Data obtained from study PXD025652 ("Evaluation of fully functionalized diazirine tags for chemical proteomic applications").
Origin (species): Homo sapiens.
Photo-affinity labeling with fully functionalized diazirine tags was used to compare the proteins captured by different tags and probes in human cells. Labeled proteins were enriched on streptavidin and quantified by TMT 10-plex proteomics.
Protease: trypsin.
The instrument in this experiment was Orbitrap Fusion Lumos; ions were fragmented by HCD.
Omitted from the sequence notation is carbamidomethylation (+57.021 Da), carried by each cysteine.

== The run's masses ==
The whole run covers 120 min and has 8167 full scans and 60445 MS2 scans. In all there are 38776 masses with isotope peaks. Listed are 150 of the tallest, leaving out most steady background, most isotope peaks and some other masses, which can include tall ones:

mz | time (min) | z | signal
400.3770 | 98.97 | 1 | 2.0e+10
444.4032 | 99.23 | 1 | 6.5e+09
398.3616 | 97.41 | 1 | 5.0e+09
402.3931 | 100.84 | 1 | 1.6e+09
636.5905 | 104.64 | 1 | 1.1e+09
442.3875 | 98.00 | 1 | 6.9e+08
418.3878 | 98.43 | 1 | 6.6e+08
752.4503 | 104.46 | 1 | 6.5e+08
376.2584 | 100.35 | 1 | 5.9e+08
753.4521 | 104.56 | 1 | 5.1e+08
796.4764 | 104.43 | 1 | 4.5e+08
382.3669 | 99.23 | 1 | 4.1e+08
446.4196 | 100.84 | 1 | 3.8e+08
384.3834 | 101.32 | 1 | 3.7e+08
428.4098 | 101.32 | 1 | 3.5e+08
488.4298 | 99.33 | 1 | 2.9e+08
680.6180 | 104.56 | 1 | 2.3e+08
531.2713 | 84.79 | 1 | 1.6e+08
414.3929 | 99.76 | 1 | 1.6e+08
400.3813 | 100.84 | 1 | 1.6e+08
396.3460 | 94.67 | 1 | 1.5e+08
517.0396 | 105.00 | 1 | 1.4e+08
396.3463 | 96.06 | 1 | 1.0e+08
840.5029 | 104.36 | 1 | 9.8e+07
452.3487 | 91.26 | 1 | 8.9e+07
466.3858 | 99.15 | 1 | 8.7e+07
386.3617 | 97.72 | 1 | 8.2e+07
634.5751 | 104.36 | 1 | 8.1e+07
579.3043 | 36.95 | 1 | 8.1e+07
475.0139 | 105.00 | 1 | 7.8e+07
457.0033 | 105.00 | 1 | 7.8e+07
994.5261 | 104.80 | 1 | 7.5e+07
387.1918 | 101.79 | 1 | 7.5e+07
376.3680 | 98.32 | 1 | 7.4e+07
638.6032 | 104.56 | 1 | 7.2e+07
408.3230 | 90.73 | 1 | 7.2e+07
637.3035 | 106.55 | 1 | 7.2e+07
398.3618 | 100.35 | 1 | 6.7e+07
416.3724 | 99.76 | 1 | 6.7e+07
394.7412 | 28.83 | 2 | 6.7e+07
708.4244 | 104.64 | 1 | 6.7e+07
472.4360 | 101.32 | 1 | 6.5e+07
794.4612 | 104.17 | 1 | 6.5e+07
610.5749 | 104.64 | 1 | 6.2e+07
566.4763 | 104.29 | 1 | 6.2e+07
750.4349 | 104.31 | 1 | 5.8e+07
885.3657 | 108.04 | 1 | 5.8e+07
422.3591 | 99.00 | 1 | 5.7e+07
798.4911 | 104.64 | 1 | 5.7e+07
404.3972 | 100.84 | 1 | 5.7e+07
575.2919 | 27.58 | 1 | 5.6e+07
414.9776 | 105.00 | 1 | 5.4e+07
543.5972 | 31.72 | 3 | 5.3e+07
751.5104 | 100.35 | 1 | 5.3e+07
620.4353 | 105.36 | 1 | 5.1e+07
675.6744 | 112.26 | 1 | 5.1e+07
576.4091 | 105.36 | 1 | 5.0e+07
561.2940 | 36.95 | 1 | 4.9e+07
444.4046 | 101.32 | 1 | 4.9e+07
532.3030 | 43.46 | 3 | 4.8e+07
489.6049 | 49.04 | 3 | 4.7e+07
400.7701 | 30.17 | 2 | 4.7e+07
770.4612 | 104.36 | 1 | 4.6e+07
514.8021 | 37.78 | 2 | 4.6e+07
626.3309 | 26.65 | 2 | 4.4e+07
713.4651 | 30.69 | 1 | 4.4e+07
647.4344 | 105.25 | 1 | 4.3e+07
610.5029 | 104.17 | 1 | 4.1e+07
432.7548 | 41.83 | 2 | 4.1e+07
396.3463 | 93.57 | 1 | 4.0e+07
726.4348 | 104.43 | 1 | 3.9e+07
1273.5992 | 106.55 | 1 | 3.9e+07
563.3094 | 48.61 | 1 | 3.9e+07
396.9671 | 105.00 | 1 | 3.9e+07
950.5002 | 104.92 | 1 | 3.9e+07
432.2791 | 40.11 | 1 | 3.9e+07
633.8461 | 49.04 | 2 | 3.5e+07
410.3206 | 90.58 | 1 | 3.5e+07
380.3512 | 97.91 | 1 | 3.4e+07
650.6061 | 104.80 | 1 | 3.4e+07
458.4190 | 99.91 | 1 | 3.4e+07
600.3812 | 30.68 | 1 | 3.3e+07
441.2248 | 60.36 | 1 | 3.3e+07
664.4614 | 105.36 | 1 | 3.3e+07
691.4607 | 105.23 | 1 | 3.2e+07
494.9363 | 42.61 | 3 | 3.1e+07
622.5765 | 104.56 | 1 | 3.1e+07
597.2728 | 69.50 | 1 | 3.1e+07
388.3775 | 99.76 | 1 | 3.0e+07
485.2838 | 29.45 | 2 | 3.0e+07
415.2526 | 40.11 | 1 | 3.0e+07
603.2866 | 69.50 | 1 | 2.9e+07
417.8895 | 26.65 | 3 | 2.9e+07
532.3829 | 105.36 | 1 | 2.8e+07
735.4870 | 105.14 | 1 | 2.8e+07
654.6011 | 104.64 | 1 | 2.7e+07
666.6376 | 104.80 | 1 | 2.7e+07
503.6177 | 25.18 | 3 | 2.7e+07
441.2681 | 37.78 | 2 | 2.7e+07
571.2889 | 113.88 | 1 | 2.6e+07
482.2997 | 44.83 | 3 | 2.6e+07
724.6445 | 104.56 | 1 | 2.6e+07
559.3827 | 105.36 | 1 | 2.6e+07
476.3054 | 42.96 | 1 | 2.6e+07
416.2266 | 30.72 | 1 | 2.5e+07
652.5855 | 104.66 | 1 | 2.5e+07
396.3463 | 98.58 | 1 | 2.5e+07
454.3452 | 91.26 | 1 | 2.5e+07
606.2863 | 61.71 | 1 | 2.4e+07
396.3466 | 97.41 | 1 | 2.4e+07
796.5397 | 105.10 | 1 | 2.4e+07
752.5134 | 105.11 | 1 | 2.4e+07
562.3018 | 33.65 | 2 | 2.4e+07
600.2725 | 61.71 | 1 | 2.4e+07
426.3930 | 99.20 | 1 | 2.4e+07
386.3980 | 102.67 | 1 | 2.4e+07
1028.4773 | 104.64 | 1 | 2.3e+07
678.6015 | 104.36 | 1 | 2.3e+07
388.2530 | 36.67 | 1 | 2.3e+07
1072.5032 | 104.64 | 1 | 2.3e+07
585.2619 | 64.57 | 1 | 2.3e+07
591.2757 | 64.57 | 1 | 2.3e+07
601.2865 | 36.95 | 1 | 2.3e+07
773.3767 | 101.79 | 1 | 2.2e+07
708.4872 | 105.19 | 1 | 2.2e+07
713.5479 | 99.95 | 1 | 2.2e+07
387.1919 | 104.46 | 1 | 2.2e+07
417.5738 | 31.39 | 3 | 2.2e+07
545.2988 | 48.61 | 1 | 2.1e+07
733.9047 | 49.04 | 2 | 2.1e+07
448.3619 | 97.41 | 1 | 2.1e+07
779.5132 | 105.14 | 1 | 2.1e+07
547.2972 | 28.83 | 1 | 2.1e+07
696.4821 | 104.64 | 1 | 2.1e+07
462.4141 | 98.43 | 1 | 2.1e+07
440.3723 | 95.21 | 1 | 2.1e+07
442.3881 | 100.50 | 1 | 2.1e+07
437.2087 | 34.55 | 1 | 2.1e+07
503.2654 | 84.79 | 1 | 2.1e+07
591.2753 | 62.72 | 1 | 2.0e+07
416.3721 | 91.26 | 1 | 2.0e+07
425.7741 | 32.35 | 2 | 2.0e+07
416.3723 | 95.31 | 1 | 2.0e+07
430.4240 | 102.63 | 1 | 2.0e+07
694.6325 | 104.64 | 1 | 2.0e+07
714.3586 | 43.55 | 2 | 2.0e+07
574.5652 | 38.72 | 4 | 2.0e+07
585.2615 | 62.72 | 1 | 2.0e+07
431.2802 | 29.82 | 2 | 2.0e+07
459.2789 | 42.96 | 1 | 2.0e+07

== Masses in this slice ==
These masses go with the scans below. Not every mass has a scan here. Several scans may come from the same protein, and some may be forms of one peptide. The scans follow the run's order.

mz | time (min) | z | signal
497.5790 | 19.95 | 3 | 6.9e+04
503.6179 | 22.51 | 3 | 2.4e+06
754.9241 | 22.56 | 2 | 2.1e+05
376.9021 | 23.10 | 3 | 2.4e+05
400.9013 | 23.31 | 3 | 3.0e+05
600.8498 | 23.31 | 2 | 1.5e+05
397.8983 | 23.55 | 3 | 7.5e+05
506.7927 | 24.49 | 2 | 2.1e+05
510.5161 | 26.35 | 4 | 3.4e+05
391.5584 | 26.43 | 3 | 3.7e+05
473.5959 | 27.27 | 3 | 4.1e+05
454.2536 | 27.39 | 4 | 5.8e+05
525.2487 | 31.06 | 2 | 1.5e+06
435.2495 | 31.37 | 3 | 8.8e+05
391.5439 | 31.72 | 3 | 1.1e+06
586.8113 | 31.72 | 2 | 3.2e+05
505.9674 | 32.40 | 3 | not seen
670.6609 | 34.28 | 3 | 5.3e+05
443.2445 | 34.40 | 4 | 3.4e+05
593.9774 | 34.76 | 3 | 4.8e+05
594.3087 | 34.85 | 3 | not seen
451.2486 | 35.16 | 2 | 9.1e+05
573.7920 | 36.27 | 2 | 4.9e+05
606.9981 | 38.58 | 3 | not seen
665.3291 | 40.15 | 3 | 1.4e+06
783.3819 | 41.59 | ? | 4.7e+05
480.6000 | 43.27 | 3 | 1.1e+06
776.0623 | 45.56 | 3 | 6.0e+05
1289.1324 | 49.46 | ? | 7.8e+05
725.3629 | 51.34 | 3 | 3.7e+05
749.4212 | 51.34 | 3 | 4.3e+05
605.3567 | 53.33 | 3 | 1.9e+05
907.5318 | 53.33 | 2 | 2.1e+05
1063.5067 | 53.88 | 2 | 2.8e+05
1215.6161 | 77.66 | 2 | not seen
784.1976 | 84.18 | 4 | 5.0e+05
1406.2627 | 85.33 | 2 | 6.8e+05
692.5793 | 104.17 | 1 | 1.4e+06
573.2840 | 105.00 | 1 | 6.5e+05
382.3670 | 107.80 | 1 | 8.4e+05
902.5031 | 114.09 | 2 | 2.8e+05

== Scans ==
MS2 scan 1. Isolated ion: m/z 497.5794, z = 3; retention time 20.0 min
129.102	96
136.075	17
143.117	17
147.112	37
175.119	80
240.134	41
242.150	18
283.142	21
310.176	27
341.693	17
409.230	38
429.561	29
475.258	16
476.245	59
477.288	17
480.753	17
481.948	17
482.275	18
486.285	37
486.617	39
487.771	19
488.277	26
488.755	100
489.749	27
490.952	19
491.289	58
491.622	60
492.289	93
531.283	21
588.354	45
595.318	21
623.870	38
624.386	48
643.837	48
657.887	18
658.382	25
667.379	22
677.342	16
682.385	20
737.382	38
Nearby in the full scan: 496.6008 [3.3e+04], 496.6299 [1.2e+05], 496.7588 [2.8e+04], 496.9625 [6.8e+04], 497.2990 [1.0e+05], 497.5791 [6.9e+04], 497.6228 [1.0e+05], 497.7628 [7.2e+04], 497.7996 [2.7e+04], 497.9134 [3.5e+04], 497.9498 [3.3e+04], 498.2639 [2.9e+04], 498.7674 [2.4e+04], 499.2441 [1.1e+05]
Fragment assignments: y1-H2O 129.102; y1 147.112; y14+++ 429.561; precursor-CH4SO+++ 476.245; y10++ 480.753; y11++ 531.283; y13++ 595.318; y14++ 643.837
Assignment: M[+15.9949]GPGATAGGAEKSNVK
Est. probability: 90%
Runners-up: none found

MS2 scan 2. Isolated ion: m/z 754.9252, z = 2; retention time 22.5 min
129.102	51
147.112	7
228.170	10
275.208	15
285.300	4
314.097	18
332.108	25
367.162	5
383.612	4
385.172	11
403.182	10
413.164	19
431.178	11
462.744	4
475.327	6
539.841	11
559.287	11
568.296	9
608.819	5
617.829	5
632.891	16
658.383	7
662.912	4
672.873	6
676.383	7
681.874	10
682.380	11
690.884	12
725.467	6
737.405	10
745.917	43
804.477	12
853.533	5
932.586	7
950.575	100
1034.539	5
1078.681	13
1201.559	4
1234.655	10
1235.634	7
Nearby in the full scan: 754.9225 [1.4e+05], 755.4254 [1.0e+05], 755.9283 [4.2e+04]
Fragment assignments: y1-H2O 129.102; y1 147.112; int VK 228.170; y2 275.208; b3-H2O 314.097; b3 332.108; a4 403.182; b4-H2O 413.164; b4 431.178; y4 475.327; y10++ 539.841; b11-H2O++ 559.287; b11++ 568.296; b12-H2O++ 608.819; b12++ 617.829; y12++ 632.891; b13-H2O++ 672.873; b13++ 681.874; b13++ isotope 682.380; y6 725.467; precursor-H2O++ 745.917; y8 853.533; y9 950.575; b10 1034.539; y10 1078.681; b12 1234.655
Assignment: EDSVKPGAHLTVKK
Est. probability: 99%
Runners-up: none found

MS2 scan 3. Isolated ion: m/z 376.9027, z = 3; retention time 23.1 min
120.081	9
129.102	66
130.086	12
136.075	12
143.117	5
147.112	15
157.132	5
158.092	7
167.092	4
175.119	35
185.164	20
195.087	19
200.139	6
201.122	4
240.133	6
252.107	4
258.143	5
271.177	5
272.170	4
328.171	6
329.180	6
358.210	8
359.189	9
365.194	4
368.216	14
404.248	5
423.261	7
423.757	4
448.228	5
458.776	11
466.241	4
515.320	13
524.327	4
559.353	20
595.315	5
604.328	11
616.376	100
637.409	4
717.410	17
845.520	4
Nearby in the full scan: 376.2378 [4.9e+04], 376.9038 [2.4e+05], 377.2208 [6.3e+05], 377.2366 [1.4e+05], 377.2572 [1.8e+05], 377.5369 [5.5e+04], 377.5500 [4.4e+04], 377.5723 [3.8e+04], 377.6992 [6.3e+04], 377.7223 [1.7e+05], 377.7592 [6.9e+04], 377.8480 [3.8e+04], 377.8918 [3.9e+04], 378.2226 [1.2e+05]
Fragment assignments: y1-H2O 129.102; y1-NH3 130.086; y1 147.112; a2 185.164; y2-H2O 258.143; int AEK 329.180; y3 404.248; y7++ 423.261; y8++ 458.776; y9++ 515.320; y5 604.328; y6 717.410; y7 845.520
Assignment: VLAKLAEKEK
Est. probability: 99%
Runners-up: none found

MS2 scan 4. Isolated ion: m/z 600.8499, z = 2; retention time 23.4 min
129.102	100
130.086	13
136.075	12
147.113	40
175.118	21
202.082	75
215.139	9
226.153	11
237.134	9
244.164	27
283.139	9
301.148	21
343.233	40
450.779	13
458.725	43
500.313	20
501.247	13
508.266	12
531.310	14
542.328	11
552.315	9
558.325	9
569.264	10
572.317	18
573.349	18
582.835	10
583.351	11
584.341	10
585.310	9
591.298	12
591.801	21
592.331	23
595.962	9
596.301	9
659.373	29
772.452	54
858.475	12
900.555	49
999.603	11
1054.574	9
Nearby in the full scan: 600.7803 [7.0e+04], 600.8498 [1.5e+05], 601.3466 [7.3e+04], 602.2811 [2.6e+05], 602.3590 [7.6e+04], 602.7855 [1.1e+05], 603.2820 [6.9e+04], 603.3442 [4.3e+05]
Fragment assignments: y1-H2O 129.102; y1-NH3 130.086; y1 147.113; b2 202.082; b3-H2O 283.139; b3 301.148; y3 343.233; y8++ 450.779; y9++ 500.313; y5 531.310; b5 542.328; precursor-NH3++ 592.331; y6 659.373; y7 772.452; b8 858.475; y8 900.555; y9 999.603; b10 1054.574
Assignment: SNVKIQSTPVK
Est. probability: 99%
Runners-up: none found

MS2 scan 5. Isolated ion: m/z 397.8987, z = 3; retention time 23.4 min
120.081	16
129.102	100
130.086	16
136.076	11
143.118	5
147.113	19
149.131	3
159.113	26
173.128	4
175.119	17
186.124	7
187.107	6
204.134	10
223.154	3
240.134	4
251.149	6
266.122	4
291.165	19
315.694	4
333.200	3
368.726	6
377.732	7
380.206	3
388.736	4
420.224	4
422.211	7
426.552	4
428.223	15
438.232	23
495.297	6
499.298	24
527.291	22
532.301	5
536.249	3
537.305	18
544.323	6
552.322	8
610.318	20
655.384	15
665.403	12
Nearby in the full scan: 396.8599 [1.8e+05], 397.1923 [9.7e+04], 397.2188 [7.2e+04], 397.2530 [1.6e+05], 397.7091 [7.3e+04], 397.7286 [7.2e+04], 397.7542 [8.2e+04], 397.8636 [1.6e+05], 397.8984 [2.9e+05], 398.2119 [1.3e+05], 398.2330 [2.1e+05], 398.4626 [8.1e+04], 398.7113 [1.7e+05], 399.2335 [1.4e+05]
Fragment assignments: F immonium 120.081; y1-H2O 129.102; y1-NH3 130.086; y1 147.113; y2-H2O 186.124; y2-NH3 187.107; y2 204.134; y3 291.165; y6++ 333.200; b7-H2O++ 368.726; b7++ 377.732; y4-H2O 420.224; b4 428.223; y4 438.232; a5 499.298; b5 527.291; y5 537.305; b6 655.384; y6 665.403
Assignment: RPSSVKVFSGK
Est. probability: 99%
Runners-up: none found

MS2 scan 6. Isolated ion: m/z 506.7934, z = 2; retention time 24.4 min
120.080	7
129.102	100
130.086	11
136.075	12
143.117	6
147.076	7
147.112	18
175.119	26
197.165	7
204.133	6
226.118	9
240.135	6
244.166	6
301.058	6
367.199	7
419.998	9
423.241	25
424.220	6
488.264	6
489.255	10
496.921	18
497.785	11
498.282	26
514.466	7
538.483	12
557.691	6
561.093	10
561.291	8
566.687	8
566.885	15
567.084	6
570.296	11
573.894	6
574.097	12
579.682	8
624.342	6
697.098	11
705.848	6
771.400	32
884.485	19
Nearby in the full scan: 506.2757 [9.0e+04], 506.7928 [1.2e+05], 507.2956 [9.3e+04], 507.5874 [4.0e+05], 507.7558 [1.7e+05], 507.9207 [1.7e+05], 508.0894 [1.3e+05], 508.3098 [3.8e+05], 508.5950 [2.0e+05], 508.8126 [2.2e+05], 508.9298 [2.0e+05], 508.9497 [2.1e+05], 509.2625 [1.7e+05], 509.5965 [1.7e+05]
Fragment assignments: F immonium 120.080; y1-H2O 129.102; y1-NH3 130.086; Y immonium 136.075; y1 147.112; y2 204.133; y3 367.199; precursor-H2O++ 497.785; precursor-NH3++ 498.282; y6 771.400; y7 884.485
Assignment: KLFEKYGK
Est. probability: 99%
Runners-up: none found

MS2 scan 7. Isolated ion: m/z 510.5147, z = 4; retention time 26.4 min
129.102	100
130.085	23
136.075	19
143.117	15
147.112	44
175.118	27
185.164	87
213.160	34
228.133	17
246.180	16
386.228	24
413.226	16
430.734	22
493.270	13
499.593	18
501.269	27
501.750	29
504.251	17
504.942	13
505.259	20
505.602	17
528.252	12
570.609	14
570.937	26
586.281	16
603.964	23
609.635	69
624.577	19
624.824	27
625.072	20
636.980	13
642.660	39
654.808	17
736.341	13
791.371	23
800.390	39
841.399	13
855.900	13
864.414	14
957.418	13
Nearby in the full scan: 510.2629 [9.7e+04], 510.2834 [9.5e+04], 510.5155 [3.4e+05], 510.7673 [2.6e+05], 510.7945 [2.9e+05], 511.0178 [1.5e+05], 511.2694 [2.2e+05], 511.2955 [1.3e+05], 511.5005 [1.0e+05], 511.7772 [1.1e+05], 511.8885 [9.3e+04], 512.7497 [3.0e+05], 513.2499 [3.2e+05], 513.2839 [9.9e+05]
Fragment assignments: y1-H2O 129.102; y1-NH3 130.085; Y immonium 136.075; y1 147.112; a2 185.164; b2 213.160; int VQ 228.133; y2 246.180; y10++ 586.281; y15+++ 609.635; y16+++ 642.660; y11++ 654.808; y12++ 736.341; y13-H2O++ 791.371; y13++ 800.390; y14-NH3++ 855.900; y14++ 864.414; y8 957.418
Assignment: IVVQKYHTINGHNCEVK
Est. probability: 99%
Runners-up: none found

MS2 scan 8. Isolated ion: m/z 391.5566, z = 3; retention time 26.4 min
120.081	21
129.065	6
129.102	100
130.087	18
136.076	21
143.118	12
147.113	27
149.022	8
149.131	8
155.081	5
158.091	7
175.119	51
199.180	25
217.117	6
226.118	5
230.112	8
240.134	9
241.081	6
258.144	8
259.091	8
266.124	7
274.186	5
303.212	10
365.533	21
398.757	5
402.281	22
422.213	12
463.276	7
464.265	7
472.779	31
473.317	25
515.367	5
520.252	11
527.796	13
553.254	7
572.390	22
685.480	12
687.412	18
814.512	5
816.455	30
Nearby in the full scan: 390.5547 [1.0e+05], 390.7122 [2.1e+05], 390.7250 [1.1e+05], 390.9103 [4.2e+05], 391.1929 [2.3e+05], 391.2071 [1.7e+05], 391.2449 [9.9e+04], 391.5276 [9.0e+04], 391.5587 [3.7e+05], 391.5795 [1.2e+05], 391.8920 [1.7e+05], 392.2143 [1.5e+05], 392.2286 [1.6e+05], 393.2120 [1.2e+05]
Fragment assignments: y1-NH3 158.091; y1 175.119; b2 230.112; y2 274.186; y7-H2O++ 398.757; y3 402.281; y8-H2O++ 463.276; y4 473.317; y9-NH3++ 527.796; y5 572.390; y6 685.480; y7 814.512
Assignment: TQEEIVAKVR
Est. probability: 99%
Runners-up: none found

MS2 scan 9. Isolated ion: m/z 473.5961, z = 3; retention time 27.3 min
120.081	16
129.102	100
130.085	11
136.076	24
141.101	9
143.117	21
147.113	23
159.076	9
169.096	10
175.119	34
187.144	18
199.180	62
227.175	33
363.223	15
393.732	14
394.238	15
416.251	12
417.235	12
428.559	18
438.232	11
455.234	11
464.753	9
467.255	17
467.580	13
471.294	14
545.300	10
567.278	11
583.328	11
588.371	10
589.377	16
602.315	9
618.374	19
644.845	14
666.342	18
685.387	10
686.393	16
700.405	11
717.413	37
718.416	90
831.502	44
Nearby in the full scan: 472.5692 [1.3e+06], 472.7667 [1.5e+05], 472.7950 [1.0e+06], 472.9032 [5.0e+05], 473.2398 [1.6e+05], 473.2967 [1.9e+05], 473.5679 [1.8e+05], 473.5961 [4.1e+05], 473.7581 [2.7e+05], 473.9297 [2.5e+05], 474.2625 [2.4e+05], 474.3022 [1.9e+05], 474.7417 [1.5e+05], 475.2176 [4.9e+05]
Fragment assignments: F immonium 120.081; y1-H2O 129.102; y1-NH3 130.085; y1 147.113; y4 438.232; b5 455.234; y5 567.278; b6 583.328; y6 666.342
Assignment: GRPSGKGIVEFSGK
Est. probability: 90%
Runners-up: none found

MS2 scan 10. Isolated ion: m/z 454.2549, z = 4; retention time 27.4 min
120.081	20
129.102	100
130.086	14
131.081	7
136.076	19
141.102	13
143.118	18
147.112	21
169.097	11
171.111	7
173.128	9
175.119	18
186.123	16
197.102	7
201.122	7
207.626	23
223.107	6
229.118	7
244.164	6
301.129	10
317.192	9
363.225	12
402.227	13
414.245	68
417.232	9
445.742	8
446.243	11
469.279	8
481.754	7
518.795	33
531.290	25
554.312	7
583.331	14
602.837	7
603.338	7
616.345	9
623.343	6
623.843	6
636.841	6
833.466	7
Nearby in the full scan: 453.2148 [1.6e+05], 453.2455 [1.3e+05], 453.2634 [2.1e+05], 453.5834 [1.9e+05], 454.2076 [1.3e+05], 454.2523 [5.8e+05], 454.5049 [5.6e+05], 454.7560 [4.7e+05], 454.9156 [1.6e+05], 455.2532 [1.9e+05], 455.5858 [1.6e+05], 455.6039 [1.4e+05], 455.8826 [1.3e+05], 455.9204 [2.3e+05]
Fragment assignments: F immonium 120.081; y1 175.119; b2-NH3 197.102; y4++ 207.626; y3 317.192; y4 414.245; y8++ 417.232; y9++ 481.754; y10++ 531.290; b6 583.331; y12++ 616.345; b13++ 636.841; y8 833.466
Assignment: GRPSGKGIVEFSGKPAAR
Est. probability: 90%
Runners-up: none found

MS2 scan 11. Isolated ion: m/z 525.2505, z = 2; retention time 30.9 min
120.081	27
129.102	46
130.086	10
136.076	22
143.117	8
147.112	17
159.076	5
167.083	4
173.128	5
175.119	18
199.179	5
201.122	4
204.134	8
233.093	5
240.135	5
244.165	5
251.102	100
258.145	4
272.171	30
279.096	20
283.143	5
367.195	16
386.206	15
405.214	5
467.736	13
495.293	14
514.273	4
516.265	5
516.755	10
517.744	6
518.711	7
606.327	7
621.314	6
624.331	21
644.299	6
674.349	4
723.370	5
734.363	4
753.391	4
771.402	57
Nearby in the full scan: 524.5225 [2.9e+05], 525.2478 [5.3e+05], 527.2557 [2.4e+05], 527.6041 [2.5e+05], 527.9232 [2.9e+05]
Fragment assignments: F immonium 120.081; y1-H2O 129.102; y1-NH3 130.086; Y immonium 136.076; y1 147.112; y2 204.134; int EK-H2O 240.135; a2 251.102; int EK 258.145; b2 279.096; y3 367.195; y6++ 386.206; int FEK 405.214; y7++ 467.736; y4 495.293; y5-H2O 606.327; y5 624.331; y6-H2O 753.391; y6 771.402
Assignment: DYFEKYGK
Est. probability: 99%
Runners-up: none found

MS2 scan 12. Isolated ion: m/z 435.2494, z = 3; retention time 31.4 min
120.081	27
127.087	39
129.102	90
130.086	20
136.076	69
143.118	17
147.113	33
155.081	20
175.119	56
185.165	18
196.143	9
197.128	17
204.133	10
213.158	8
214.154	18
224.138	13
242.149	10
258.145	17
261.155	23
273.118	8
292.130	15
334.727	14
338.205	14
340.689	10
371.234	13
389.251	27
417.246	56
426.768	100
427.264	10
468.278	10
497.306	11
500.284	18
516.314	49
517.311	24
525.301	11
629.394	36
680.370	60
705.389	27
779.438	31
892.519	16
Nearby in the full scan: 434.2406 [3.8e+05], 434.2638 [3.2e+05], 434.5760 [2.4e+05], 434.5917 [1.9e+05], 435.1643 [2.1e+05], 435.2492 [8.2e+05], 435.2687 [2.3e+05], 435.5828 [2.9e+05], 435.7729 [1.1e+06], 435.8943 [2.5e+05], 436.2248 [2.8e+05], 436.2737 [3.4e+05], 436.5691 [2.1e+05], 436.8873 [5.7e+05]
Fragment assignments: a2 127.087; y1-H2O 129.102; y1-NH3 130.086; Y immonium 136.076; y1 147.113; b2 155.081; y2 204.133; int SGL 258.145; y6++ 340.689; y4 389.251; int PSGLL 468.278; a6 497.306; y5-NH3 500.284; y5 517.311; b6 525.301; y6 680.370; y7 779.438; y8 892.519
Assignment: GPSGLLVYQGKGK
Est. probability: 98%
Runners-up: none found

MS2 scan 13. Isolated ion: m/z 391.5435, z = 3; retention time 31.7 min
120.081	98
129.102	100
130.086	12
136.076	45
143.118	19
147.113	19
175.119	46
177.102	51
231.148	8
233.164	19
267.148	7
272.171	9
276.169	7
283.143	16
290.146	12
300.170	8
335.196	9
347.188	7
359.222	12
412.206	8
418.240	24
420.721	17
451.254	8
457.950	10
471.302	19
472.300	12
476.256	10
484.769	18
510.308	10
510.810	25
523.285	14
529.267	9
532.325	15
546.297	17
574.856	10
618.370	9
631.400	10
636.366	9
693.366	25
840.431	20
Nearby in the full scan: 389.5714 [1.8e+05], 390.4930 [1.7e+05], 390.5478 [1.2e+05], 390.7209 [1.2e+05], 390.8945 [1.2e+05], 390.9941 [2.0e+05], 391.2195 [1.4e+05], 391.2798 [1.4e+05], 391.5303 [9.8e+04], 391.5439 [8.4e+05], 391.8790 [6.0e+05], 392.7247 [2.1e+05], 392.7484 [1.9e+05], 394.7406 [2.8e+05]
Fragment assignments: F immonium 120.081; y1 175.119; a2 177.102; int FK 276.169; y2 290.146; y5++ 347.188; y6-NH3++ 412.206; y3 418.240; y6++ 420.721; y7-NH3++ 476.256; y7++ 484.769; y4-NH3 529.267; y4 546.297; y5 693.366; y6 840.431
Assignment: GFKFFQKDR
Est. probability: 99%
Runners-up: none found

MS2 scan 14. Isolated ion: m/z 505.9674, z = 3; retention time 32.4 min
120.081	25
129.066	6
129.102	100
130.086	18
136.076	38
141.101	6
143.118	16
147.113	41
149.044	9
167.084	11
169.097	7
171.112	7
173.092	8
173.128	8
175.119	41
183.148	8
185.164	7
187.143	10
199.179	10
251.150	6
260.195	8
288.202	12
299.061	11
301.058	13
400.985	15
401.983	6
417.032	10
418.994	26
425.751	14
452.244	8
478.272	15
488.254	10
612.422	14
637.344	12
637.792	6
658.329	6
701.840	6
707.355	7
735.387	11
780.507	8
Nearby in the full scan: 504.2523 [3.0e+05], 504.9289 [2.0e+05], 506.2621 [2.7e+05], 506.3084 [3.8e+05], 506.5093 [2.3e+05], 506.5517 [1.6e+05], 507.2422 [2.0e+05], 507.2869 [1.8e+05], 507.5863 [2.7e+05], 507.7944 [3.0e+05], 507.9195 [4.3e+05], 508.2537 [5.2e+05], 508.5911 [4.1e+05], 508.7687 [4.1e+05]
Fragment assignments: F immonium 120.081; y1 175.119; y2 288.202; b8++ 452.244; y5 612.422; b6 735.387; y7 780.507
Assignment: KLM[+15.9949]AFQPAPKVIR selected as M+1
Est. probability: 60%
Runners-up: none found

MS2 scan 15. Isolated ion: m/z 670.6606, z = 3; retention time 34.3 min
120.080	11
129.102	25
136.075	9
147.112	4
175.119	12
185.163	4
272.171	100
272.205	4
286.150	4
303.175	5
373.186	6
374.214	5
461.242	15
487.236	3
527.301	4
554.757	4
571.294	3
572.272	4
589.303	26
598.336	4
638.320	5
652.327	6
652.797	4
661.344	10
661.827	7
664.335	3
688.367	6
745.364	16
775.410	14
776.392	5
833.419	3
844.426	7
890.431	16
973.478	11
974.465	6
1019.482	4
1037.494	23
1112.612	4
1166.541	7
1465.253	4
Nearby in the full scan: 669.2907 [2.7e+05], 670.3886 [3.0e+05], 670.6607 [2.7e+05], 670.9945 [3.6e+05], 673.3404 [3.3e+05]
Fragment assignments: F immonium 120.080; y1 175.119; a3 272.171; y2-NH3 286.150; y2 303.175; b7++ 373.186; y3 374.214; y4 461.242; b9++ 487.236; b5 527.301; y5-H2O 571.294; y5-NH3 572.272; y5 589.303; b6 598.336; b12-H2O++ 652.797; y6 688.367; b7 745.364; y7 775.410; b8 844.426; y8 890.431; b9 973.478; y9-H2O 1019.482; y9 1037.494; y10 1166.541
Assignment: KNGVQAM[+15.9949]VEFDSVQSAQR
Est. probability: 99%
Runners-up: none found

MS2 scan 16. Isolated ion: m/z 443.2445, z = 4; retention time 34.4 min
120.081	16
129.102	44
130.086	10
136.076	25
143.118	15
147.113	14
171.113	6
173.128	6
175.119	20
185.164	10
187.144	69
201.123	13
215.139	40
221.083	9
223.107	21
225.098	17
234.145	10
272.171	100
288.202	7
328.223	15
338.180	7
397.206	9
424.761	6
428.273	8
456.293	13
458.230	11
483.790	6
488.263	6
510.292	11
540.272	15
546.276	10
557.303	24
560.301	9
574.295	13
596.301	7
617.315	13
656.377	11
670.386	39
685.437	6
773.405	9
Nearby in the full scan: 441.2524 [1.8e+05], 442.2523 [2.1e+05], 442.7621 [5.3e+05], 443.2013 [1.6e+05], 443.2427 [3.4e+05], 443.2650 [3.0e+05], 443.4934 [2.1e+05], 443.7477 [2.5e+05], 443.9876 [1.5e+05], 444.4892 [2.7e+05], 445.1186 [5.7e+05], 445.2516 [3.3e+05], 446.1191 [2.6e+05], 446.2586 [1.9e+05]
Fragment assignments: y1-H2O 129.102; y1-NH3 130.086; Y immonium 136.076; y1 147.113; b2 225.098; y2 234.145; b3 338.180; y3 397.206; y9++ 488.263; y4 510.292; b11++ 574.295; y11++ 596.301
Assignment: SHLKITDSAGHILYSK
Est. probability: 99%
Runners-up: none found

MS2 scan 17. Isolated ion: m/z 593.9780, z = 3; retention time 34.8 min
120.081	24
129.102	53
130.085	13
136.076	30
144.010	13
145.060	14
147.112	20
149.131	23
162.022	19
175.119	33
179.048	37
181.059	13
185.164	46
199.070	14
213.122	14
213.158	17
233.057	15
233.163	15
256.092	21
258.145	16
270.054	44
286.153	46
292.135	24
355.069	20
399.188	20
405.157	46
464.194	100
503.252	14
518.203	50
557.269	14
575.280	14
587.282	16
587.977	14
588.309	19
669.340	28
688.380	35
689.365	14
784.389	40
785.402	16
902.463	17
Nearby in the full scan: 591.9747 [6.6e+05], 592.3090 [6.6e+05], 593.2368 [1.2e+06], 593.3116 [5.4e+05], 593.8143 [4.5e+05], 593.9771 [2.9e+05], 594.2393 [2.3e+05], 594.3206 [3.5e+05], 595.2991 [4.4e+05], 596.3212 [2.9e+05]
Fragment assignments: Y immonium 136.076; y1 175.119; a2 185.164; b2 213.158; y5-NH3++ 258.145; precursor-H2O+++ 587.977; precursor-NH3+++ 588.309; y12++ 669.340; y14++ 784.389
Assignment: VITEYLNAQESAKSAR
Est. probability: 60%
Runners-up: none found

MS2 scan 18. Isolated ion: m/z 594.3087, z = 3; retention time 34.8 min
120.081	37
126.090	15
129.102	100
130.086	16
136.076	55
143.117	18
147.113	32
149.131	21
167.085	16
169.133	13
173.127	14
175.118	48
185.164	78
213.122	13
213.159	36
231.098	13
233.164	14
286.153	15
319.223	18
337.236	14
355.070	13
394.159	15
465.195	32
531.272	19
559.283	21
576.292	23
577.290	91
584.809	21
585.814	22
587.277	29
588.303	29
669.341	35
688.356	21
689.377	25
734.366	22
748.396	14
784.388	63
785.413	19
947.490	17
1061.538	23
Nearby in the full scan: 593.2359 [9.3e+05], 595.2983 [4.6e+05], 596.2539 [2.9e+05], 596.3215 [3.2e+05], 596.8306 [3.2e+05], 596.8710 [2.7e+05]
Fragment assignments: Y immonium 136.076; y1 175.118; a2 185.164; b2 213.159; int TEY 394.159; y10++ 531.272; precursor-NH3+++ 588.303; y12++ 669.341; y7 748.396; y14++ 784.388; y9 947.490; y10 1061.538
Assignment: VITEYLNAQESAKSAR selected as M+1
Est. probability: 85%
Runners-up: none found

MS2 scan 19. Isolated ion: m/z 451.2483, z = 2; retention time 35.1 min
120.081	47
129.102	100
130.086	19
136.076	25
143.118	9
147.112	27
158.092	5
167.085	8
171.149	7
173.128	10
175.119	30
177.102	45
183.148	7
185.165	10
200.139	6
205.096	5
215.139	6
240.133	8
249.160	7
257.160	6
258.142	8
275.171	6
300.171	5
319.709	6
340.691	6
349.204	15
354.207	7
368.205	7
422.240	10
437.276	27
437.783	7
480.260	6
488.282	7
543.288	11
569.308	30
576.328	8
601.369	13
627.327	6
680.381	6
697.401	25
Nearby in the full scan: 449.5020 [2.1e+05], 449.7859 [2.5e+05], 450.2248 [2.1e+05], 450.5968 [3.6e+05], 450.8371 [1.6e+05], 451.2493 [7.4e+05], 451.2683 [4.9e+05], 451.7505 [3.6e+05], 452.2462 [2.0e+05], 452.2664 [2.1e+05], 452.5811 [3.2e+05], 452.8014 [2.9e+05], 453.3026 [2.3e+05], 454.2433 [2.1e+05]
Relative to scan 13, this peptide measures about 271.13 Da lighter. Moved by the same mass, divided by the ion's charge: scan 13's y3 to 147.112 (y1 here), y4 to 275.171 (y2 here), y5 to 422.240 (y3 here), y6 to 569.308 (y4 here), y7++ to 349.204 (y5++ here).
Fragment assignments: F immonium 120.081; y1-H2O 129.102; y1-NH3 130.086; y1 147.112; a2 177.102; b2 205.096; y2-H2O 257.160; y2-NH3 258.142; y2 275.171; y5-NH3++ 340.691; y5++ 349.204; y3 422.240; b4 480.260; y4 569.308; b5 627.327; y5-NH3 680.381; y5 697.401
Assignment: GFKFFQK
Est. probability: 99%
Runners-up: none found

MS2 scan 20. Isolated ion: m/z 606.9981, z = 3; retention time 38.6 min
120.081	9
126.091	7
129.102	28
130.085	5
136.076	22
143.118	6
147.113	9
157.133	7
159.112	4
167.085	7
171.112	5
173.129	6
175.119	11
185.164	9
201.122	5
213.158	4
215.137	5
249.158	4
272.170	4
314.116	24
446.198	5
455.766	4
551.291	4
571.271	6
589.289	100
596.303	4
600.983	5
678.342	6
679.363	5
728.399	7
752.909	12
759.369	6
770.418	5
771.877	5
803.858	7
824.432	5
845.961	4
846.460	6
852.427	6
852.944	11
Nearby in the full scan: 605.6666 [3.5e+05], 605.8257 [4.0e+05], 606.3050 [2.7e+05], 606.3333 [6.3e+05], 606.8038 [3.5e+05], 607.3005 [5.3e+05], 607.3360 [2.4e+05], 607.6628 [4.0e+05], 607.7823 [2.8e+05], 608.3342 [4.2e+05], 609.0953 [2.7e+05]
Fragment assignments: F immonium 120.081; y1-H2O 129.102; y1-NH3 130.085; y1 147.113; precursor-H2O+++ 600.983; y12++ 679.363; y13++ 752.909; y15++ 845.961; y15++ isotope 846.460
Assignment: GASVFQVKLGNQNVETK
Est. probability: 90%
Runners-up: none found

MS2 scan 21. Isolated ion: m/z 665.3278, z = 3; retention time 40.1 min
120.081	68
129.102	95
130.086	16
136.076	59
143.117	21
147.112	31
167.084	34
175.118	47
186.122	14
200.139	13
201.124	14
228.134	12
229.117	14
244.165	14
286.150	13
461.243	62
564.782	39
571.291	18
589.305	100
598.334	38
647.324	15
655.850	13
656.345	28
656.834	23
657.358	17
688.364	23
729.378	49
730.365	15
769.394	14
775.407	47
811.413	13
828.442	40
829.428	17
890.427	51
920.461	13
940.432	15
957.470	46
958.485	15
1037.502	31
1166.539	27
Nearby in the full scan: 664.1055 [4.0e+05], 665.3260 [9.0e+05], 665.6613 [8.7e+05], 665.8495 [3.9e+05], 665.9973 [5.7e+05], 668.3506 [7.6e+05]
Compared with scan 15, this peptide measures about 16.00 Da lighter. Recurring here: scan 15's y1, y4, y5, y6, y7, y8, y9 and y10. Shifted by that mass: that scan's b7 to 729.378, b8 to 828.442, b9 to 957.470.
Fragment assignments: F immonium 120.081; y1 175.118; int VQ-CO 200.139; int VE-CO 201.124; int VQ 228.134; int VE 229.117; y2-NH3 286.150; y4 461.243; y5-H2O 571.291; y5 589.305; b6 598.334; y6 688.364; b7 729.378; y7 775.407; b8-NH3 811.413; b8 828.442; y8 890.427; b9 957.470; y9 1037.502; y10 1166.539
Assignment: KNGVQAMVEFDSVQSAQR
Est. probability: 99%
Runners-up: none found

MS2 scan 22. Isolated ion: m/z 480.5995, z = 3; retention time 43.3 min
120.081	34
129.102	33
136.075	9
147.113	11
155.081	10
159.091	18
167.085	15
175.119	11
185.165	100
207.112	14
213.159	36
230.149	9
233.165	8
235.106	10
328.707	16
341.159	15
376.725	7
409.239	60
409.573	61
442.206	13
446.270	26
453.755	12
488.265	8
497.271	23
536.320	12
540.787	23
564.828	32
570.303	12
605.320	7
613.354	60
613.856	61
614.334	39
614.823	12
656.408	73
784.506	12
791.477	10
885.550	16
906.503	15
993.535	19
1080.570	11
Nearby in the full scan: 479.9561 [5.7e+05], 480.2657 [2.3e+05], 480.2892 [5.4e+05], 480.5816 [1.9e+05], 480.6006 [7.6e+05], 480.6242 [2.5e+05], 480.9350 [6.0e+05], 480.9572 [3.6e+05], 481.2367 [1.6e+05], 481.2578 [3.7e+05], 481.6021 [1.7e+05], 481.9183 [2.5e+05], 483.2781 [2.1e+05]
Fragment assignments: F immonium 120.081; y1-H2O 129.102; y1 147.113; a2 185.165; b2 213.159; y9++ 453.755; y10-H2O++ 488.265; y10++ 497.271; y11++ 540.787; y12-H2O++ 605.320; y8 791.477; y9 906.503; y10 993.535; y11 1080.570
Assignment: VLFSSN[+0.9840]GGVVKGFK
Est. probability: 90%
Runners-up: none found

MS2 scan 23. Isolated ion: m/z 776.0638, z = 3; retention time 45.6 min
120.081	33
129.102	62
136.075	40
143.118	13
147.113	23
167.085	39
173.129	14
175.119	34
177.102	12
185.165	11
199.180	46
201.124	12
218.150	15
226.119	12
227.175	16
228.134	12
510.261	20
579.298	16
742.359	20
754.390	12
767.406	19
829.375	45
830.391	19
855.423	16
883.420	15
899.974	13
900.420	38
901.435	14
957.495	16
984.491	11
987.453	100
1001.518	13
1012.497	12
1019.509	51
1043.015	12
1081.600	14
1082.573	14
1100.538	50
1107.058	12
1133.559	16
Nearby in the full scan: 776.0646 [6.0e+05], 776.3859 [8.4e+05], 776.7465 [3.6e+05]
Fragment assignments: F immonium 120.081; Y immonium 136.075; a2 143.118; int LS-CO 173.129; y1 175.119; int LL-CO 199.180; int LS 201.124; int LL 227.175; y4 579.298; y5 742.359; y6 829.375; y15++ 899.974; y7 900.420; y8 987.453; y17-NH3++ 1012.497; y9 1100.538
Assignment: LGNQNVETKQLLSASYEFQR selected as M+1
Est. probability: 55%
Runners-up: LGNQN[+0.9840]VETKQLLSASYEFQR (25%)

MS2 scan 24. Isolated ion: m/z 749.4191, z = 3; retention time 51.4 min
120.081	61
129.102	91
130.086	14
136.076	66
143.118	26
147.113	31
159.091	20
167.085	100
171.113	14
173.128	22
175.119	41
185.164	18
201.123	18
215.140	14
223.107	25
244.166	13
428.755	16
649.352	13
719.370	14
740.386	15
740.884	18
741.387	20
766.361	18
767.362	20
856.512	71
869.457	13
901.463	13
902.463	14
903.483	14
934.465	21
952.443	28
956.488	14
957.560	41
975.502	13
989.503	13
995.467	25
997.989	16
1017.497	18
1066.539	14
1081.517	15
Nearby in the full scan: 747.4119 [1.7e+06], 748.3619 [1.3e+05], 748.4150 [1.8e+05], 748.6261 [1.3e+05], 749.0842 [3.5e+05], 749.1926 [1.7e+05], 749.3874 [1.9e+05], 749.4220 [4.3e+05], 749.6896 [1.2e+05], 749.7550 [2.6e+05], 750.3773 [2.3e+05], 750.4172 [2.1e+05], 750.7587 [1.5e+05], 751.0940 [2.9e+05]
Fragment assignments: a2 173.128; y1 175.119; b2 201.123; y7++ 428.755; b7 719.370; y7 856.512; b9 903.483; y8 957.560
Assignment: TVKSVGM[+15.9949]IAGGTGITPMLQVIR selected as M+1
Est. probability: 90%
Runners-up: none found

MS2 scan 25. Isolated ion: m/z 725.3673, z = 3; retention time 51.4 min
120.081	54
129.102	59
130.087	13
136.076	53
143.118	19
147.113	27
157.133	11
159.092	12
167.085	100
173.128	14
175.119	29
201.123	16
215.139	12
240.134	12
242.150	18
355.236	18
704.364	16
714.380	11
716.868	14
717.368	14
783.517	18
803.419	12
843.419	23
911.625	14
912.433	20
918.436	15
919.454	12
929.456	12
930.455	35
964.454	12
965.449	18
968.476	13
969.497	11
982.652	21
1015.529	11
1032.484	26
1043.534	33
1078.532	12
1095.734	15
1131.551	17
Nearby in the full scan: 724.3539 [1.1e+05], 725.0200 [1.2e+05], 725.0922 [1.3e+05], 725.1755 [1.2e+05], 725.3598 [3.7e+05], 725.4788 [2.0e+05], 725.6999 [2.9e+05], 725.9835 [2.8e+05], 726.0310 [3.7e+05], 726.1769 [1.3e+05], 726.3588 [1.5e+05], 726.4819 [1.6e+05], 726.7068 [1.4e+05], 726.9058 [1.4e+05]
Fragment assignments: F immonium 120.081; y1-H2O 129.102; y1-NH3 130.087; Y immonium 136.076; y1 147.113; b6 714.380; y6 803.419; b7 843.419; b8-H2O 912.433; y7 918.436; b8 930.455; y8 1032.484; b9 1043.534; y9 1131.551
Assignment: RLEDLSESIVNDFAYM[+15.9949]KK
Est. probability: 90%
Runners-up: none found

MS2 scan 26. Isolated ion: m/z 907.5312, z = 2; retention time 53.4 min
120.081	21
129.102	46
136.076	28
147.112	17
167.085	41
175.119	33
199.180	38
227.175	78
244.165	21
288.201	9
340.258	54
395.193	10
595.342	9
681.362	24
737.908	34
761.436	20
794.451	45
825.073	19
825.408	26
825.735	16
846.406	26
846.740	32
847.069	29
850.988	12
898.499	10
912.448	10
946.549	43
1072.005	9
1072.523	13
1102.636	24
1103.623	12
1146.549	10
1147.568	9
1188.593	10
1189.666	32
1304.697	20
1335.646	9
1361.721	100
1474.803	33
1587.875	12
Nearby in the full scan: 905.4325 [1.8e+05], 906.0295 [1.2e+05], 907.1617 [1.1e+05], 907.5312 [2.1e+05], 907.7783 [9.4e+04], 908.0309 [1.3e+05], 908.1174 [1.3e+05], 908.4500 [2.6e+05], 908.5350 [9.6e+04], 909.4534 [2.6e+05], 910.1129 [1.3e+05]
Fragment assignments: y1 175.119; a2 199.180; b2 227.175; y2 288.201; b3 340.258; y11++ 595.342; y13++ 681.362; y14++ 737.908; y6 761.436; y15++ 794.451; y16++ 850.988; y8 946.549; y10 1102.636; y11 1189.666; y12 1304.697; y13 1361.721; y14 1474.803; y15 1587.875
Assignment: LLLIGDSGVGKSCLLLR
Est. probability: 99%
Runners-up: none found

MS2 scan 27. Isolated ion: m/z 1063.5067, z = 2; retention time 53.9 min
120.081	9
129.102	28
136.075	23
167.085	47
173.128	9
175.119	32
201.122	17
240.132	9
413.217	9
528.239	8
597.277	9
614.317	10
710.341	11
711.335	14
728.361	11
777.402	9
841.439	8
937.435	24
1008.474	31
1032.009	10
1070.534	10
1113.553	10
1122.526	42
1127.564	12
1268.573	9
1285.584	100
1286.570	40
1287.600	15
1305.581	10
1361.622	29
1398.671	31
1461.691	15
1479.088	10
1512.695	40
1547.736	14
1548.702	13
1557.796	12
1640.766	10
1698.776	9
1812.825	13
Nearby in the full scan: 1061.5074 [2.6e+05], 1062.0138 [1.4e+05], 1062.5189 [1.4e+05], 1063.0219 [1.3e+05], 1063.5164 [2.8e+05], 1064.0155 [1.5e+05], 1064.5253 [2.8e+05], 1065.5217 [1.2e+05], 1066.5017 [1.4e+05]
Fragment assignments: Y immonium 136.075; a2 173.128; b2 201.122; int GQNI 413.217; b6 614.317; b7-H2O 710.341; b7-NH3 711.335; b7 728.361; y6 777.402; b8 841.439; y7 937.435; y8 1008.474; y9 1122.526; y10-NH3 1268.573; y10 1285.584; y11 1398.671; y12 1512.695; y13 1640.766; y15 1812.825
Assignment: LSLDGQNIYNACCTLRID
Est. probability: 99%
Runners-up: none found

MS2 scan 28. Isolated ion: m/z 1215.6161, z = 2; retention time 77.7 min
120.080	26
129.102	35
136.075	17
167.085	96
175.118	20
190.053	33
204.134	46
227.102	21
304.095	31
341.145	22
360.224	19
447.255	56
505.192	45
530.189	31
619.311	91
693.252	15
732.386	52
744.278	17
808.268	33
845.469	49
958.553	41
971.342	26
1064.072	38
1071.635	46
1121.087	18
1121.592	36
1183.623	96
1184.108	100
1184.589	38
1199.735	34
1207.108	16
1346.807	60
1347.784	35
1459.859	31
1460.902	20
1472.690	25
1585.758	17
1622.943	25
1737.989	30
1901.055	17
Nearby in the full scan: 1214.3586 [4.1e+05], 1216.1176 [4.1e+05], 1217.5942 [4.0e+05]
Fragment assignments: F immonium 120.080; y1-H2O 129.102; Y immonium 136.075; b1 190.053; y2 204.134; int PE 227.102; b2 304.095; int NPE 341.145; y4 360.224; y5 447.255; int PEYD 505.192; b4 530.189; y7 619.311; b5 693.252; y8 732.386; b6-CH4SO 744.278; y9 845.469; y10 958.553; b7 971.342; y19++ 1064.072; y11 1071.635; y20++ 1121.087; y20++ isotope 1121.592; y12 1199.735; precursor-NH3++ 1207.108; y13 1346.807; b11 1472.690; b12 1585.758; y15 1622.943; y16 1737.989; y17 1901.055
Assignment: [+42.0106]-M[+15.9949]NPEYDYLFKLLLIGDSGVGK
Est. probability: 99%
Runners-up: none found

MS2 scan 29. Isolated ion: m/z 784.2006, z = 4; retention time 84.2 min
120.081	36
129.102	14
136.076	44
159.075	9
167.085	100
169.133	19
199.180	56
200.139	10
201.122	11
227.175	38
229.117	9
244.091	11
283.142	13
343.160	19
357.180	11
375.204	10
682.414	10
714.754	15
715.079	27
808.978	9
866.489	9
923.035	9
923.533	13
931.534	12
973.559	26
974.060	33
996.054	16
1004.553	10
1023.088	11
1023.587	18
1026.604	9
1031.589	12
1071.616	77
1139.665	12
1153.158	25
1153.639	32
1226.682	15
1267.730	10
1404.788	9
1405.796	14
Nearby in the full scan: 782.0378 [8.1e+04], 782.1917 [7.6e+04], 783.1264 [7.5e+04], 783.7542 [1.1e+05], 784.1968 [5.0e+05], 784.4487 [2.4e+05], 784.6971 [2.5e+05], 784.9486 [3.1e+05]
Fragment assignments: F immonium 120.081; y1-H2O 129.102; Y immonium 136.076; int GT 159.075; a2 199.180; int VT 201.122; b2 227.175; int VE 229.117; int EN 244.091; int VEN 343.160; int NLF 375.204; b6 682.414; y19+++ 714.754; y14++ 808.978; y15++ 866.489; y16++ 923.035; y16++ isotope 923.533; y17++ 973.559; y17++ isotope 974.060; y18++ 1023.088; y18++ isotope 1023.587; y9 1026.604; y19++ 1071.616; y10 1139.665; y20++ 1153.158; y21++ 1226.682; y11 1267.730; y12 1404.788; y12 isotope 1405.796
Assignment: IIVENLFYPVTLDVLHQIFSKFGTVLK
Est. probability: 99%
Runners-up: none found

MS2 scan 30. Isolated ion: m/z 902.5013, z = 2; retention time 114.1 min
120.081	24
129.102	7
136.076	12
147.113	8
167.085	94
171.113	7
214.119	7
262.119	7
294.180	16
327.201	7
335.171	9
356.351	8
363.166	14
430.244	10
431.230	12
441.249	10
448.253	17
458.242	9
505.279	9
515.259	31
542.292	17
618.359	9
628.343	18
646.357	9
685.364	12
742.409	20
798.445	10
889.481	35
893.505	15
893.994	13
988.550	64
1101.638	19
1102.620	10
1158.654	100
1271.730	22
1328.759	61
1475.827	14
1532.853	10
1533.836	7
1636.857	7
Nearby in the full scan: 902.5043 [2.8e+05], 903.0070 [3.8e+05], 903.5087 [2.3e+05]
Fragment assignments: F immonium 120.081; y1-H2O 129.102; y1 147.113; b2 171.113; int GFG 262.119; y2 294.180; int GTGF 363.166; y3 441.249; b5-H2O 458.242; b6-H2O 515.259; y4 542.292; a7 618.359; b7-H2O 628.343; b7 646.357; b8-H2O 685.364; y6 742.409; b9-H2O 798.445; y7 889.481; precursor-H2O++ 893.505; precursor-NH3++ 893.994; y8 988.550; y9 1101.638; y10 1158.654; y11 1271.730; y12 1328.759; y13 1475.827; y14 1532.853
Assignment: IGTGFGLGIVFSLTFFK
Est. probability: 99%
Runners-up: none found

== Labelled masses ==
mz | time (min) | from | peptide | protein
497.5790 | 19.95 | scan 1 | M[+15.9949]GPGATAGGAEKSNVK | RAB1A
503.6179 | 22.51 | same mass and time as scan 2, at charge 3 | EDSVKPGAHLTVKK | HNRNPA3
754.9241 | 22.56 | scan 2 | EDSVKPGAHLTVKK | HNRNPA3
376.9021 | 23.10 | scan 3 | VLAKLAEKEK | ETFB
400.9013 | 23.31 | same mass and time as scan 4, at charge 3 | SNVKIQSTPVK | RAB1A
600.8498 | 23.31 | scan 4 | SNVKIQSTPVK | RAB1A
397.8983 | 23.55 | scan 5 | RPSSVKVFSGK | HNRNPL
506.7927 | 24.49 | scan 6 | KLFEKYGK | NONO
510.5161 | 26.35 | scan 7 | IVVQKYHTINGHNCEVK | HNRNPA3
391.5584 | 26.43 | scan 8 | TQEEIVAKVR | PDIA4
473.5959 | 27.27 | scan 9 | GRPSGKGIVEFSGK | NONO
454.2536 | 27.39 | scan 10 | GRPSGKGIVEFSGKPAAR | NONO
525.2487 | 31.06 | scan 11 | DYFEKYGK | HNRNPA3
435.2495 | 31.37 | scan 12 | GPSGLLVYQGKGK | CYB5R3
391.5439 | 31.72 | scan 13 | GFKFFQKDR | PTBP1
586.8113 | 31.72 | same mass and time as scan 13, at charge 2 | GFKFFQKDR | PTBP1
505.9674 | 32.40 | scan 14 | KLM[+15.9949]AFQPAPKVIR selected as M+1 (uncertain) | PYCR2, if the peptide is right
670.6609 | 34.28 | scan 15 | KNGVQAM[+15.9949]VEFDSVQSAQR | HNRNPL
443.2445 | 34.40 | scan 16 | SHLKITDSAGHILYSK | TMED10
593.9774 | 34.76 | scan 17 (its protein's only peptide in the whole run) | VITEYLNAQESAKSAR (uncertain) | SND1, if the peptide is right (rests on one peptide)
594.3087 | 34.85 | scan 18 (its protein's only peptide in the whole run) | VITEYLNAQESAKSAR selected as M+1 | SND1 (rests on one peptide)
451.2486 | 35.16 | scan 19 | GFKFFQK | PTBP1
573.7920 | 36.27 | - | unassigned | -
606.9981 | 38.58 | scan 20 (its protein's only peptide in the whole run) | GASVFQVKLGNQNVETK | MAIP1 (rests on one peptide)
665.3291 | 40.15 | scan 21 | KNGVQAMVEFDSVQSAQR | HNRNPL
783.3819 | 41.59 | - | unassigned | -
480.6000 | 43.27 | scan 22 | VLFSSN[+0.9840]GGVVKGFK | PTBP1
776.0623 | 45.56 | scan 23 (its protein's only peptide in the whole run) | LGNQNVETKQLLSASYEFQR selected as M+1 (uncertain) | MAIP1, if the peptide is right (rests on one peptide)
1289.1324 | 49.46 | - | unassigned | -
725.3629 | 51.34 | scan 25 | RLEDLSESIVNDFAYM[+15.9949]KK | TMED10
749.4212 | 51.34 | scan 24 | TVKSVGM[+15.9949]IAGGTGITPMLQVIR selected as M+1 | CYB5R3
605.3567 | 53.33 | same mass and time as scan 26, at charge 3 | LLLIGDSGVGKSCLLLR | RAB1A (or a close relative)
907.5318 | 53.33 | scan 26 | LLLIGDSGVGKSCLLLR | RAB1A (or a close relative)
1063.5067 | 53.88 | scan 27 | LSLDGQNIYNACCTLRID | PTBP1
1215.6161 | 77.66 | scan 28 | [+42.0106]-M[+15.9949]NPEYDYLFKLLLIGDSGVGK | RAB1A (or a close relative)
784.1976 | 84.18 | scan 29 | IIVENLFYPVTLDVLHQIFSKFGTVLK | PTBP1
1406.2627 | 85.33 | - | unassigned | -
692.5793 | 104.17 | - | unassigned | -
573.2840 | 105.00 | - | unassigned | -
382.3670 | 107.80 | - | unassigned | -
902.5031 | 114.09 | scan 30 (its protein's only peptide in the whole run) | IGTGFGLGIVFSLTFFK | MICOS10 (rests on one peptide)

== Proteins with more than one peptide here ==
- Scans 1, 4, 26 and 28: 4 peptides of Ras-related protein Rab-1A (RAB1A, P62820). These scans cover residues 4-30 and 176-198 of its 205 residues. 2 of the peptides could also come from a close relative.
- Scans 2, 7 and 11: 3 peptides of Heterogeneous nuclear ribonucleoprotein A3 (HNRNPA3, P51991). These scans cover residues 114-127, 144-151 and 183-199 of its 378 residues.
- Scans 5, 15 and 21: 2 peptides of Heterogeneous nuclear ribonucleoprotein L (HNRNPL, P14866). These scans cover residues 229-246 and 528-538 of its 589 residues.
- Scans 6, 9 and 10: 3 peptides of Non-POU domain-containing octamer-binding protein (NONO, Q15233). These scans cover residues 92-99 and 185-202 of its 471 residues.
- Scans 12 and 24: 2 peptides of NADH-cytochrome b5 reductase 3 (CYB5R3, P00387). These scans cover residues 144-156 and 171-192 of its 301 residues.
- Scans 13, 19, 22, 27 and 29: 5 peptides of Polypyrimidine tract-binding protein 1 (PTBP1, P26599). These scans cover residues 186-212, 239-256 and 498-517 of its 557 residues.
- Scans 16 and 25: 2 peptides of Transmembrane emp24 domain-containing protein 10 (TMED10, P49755). These scans cover residues 72-87 and 153-170 of its 219 residues.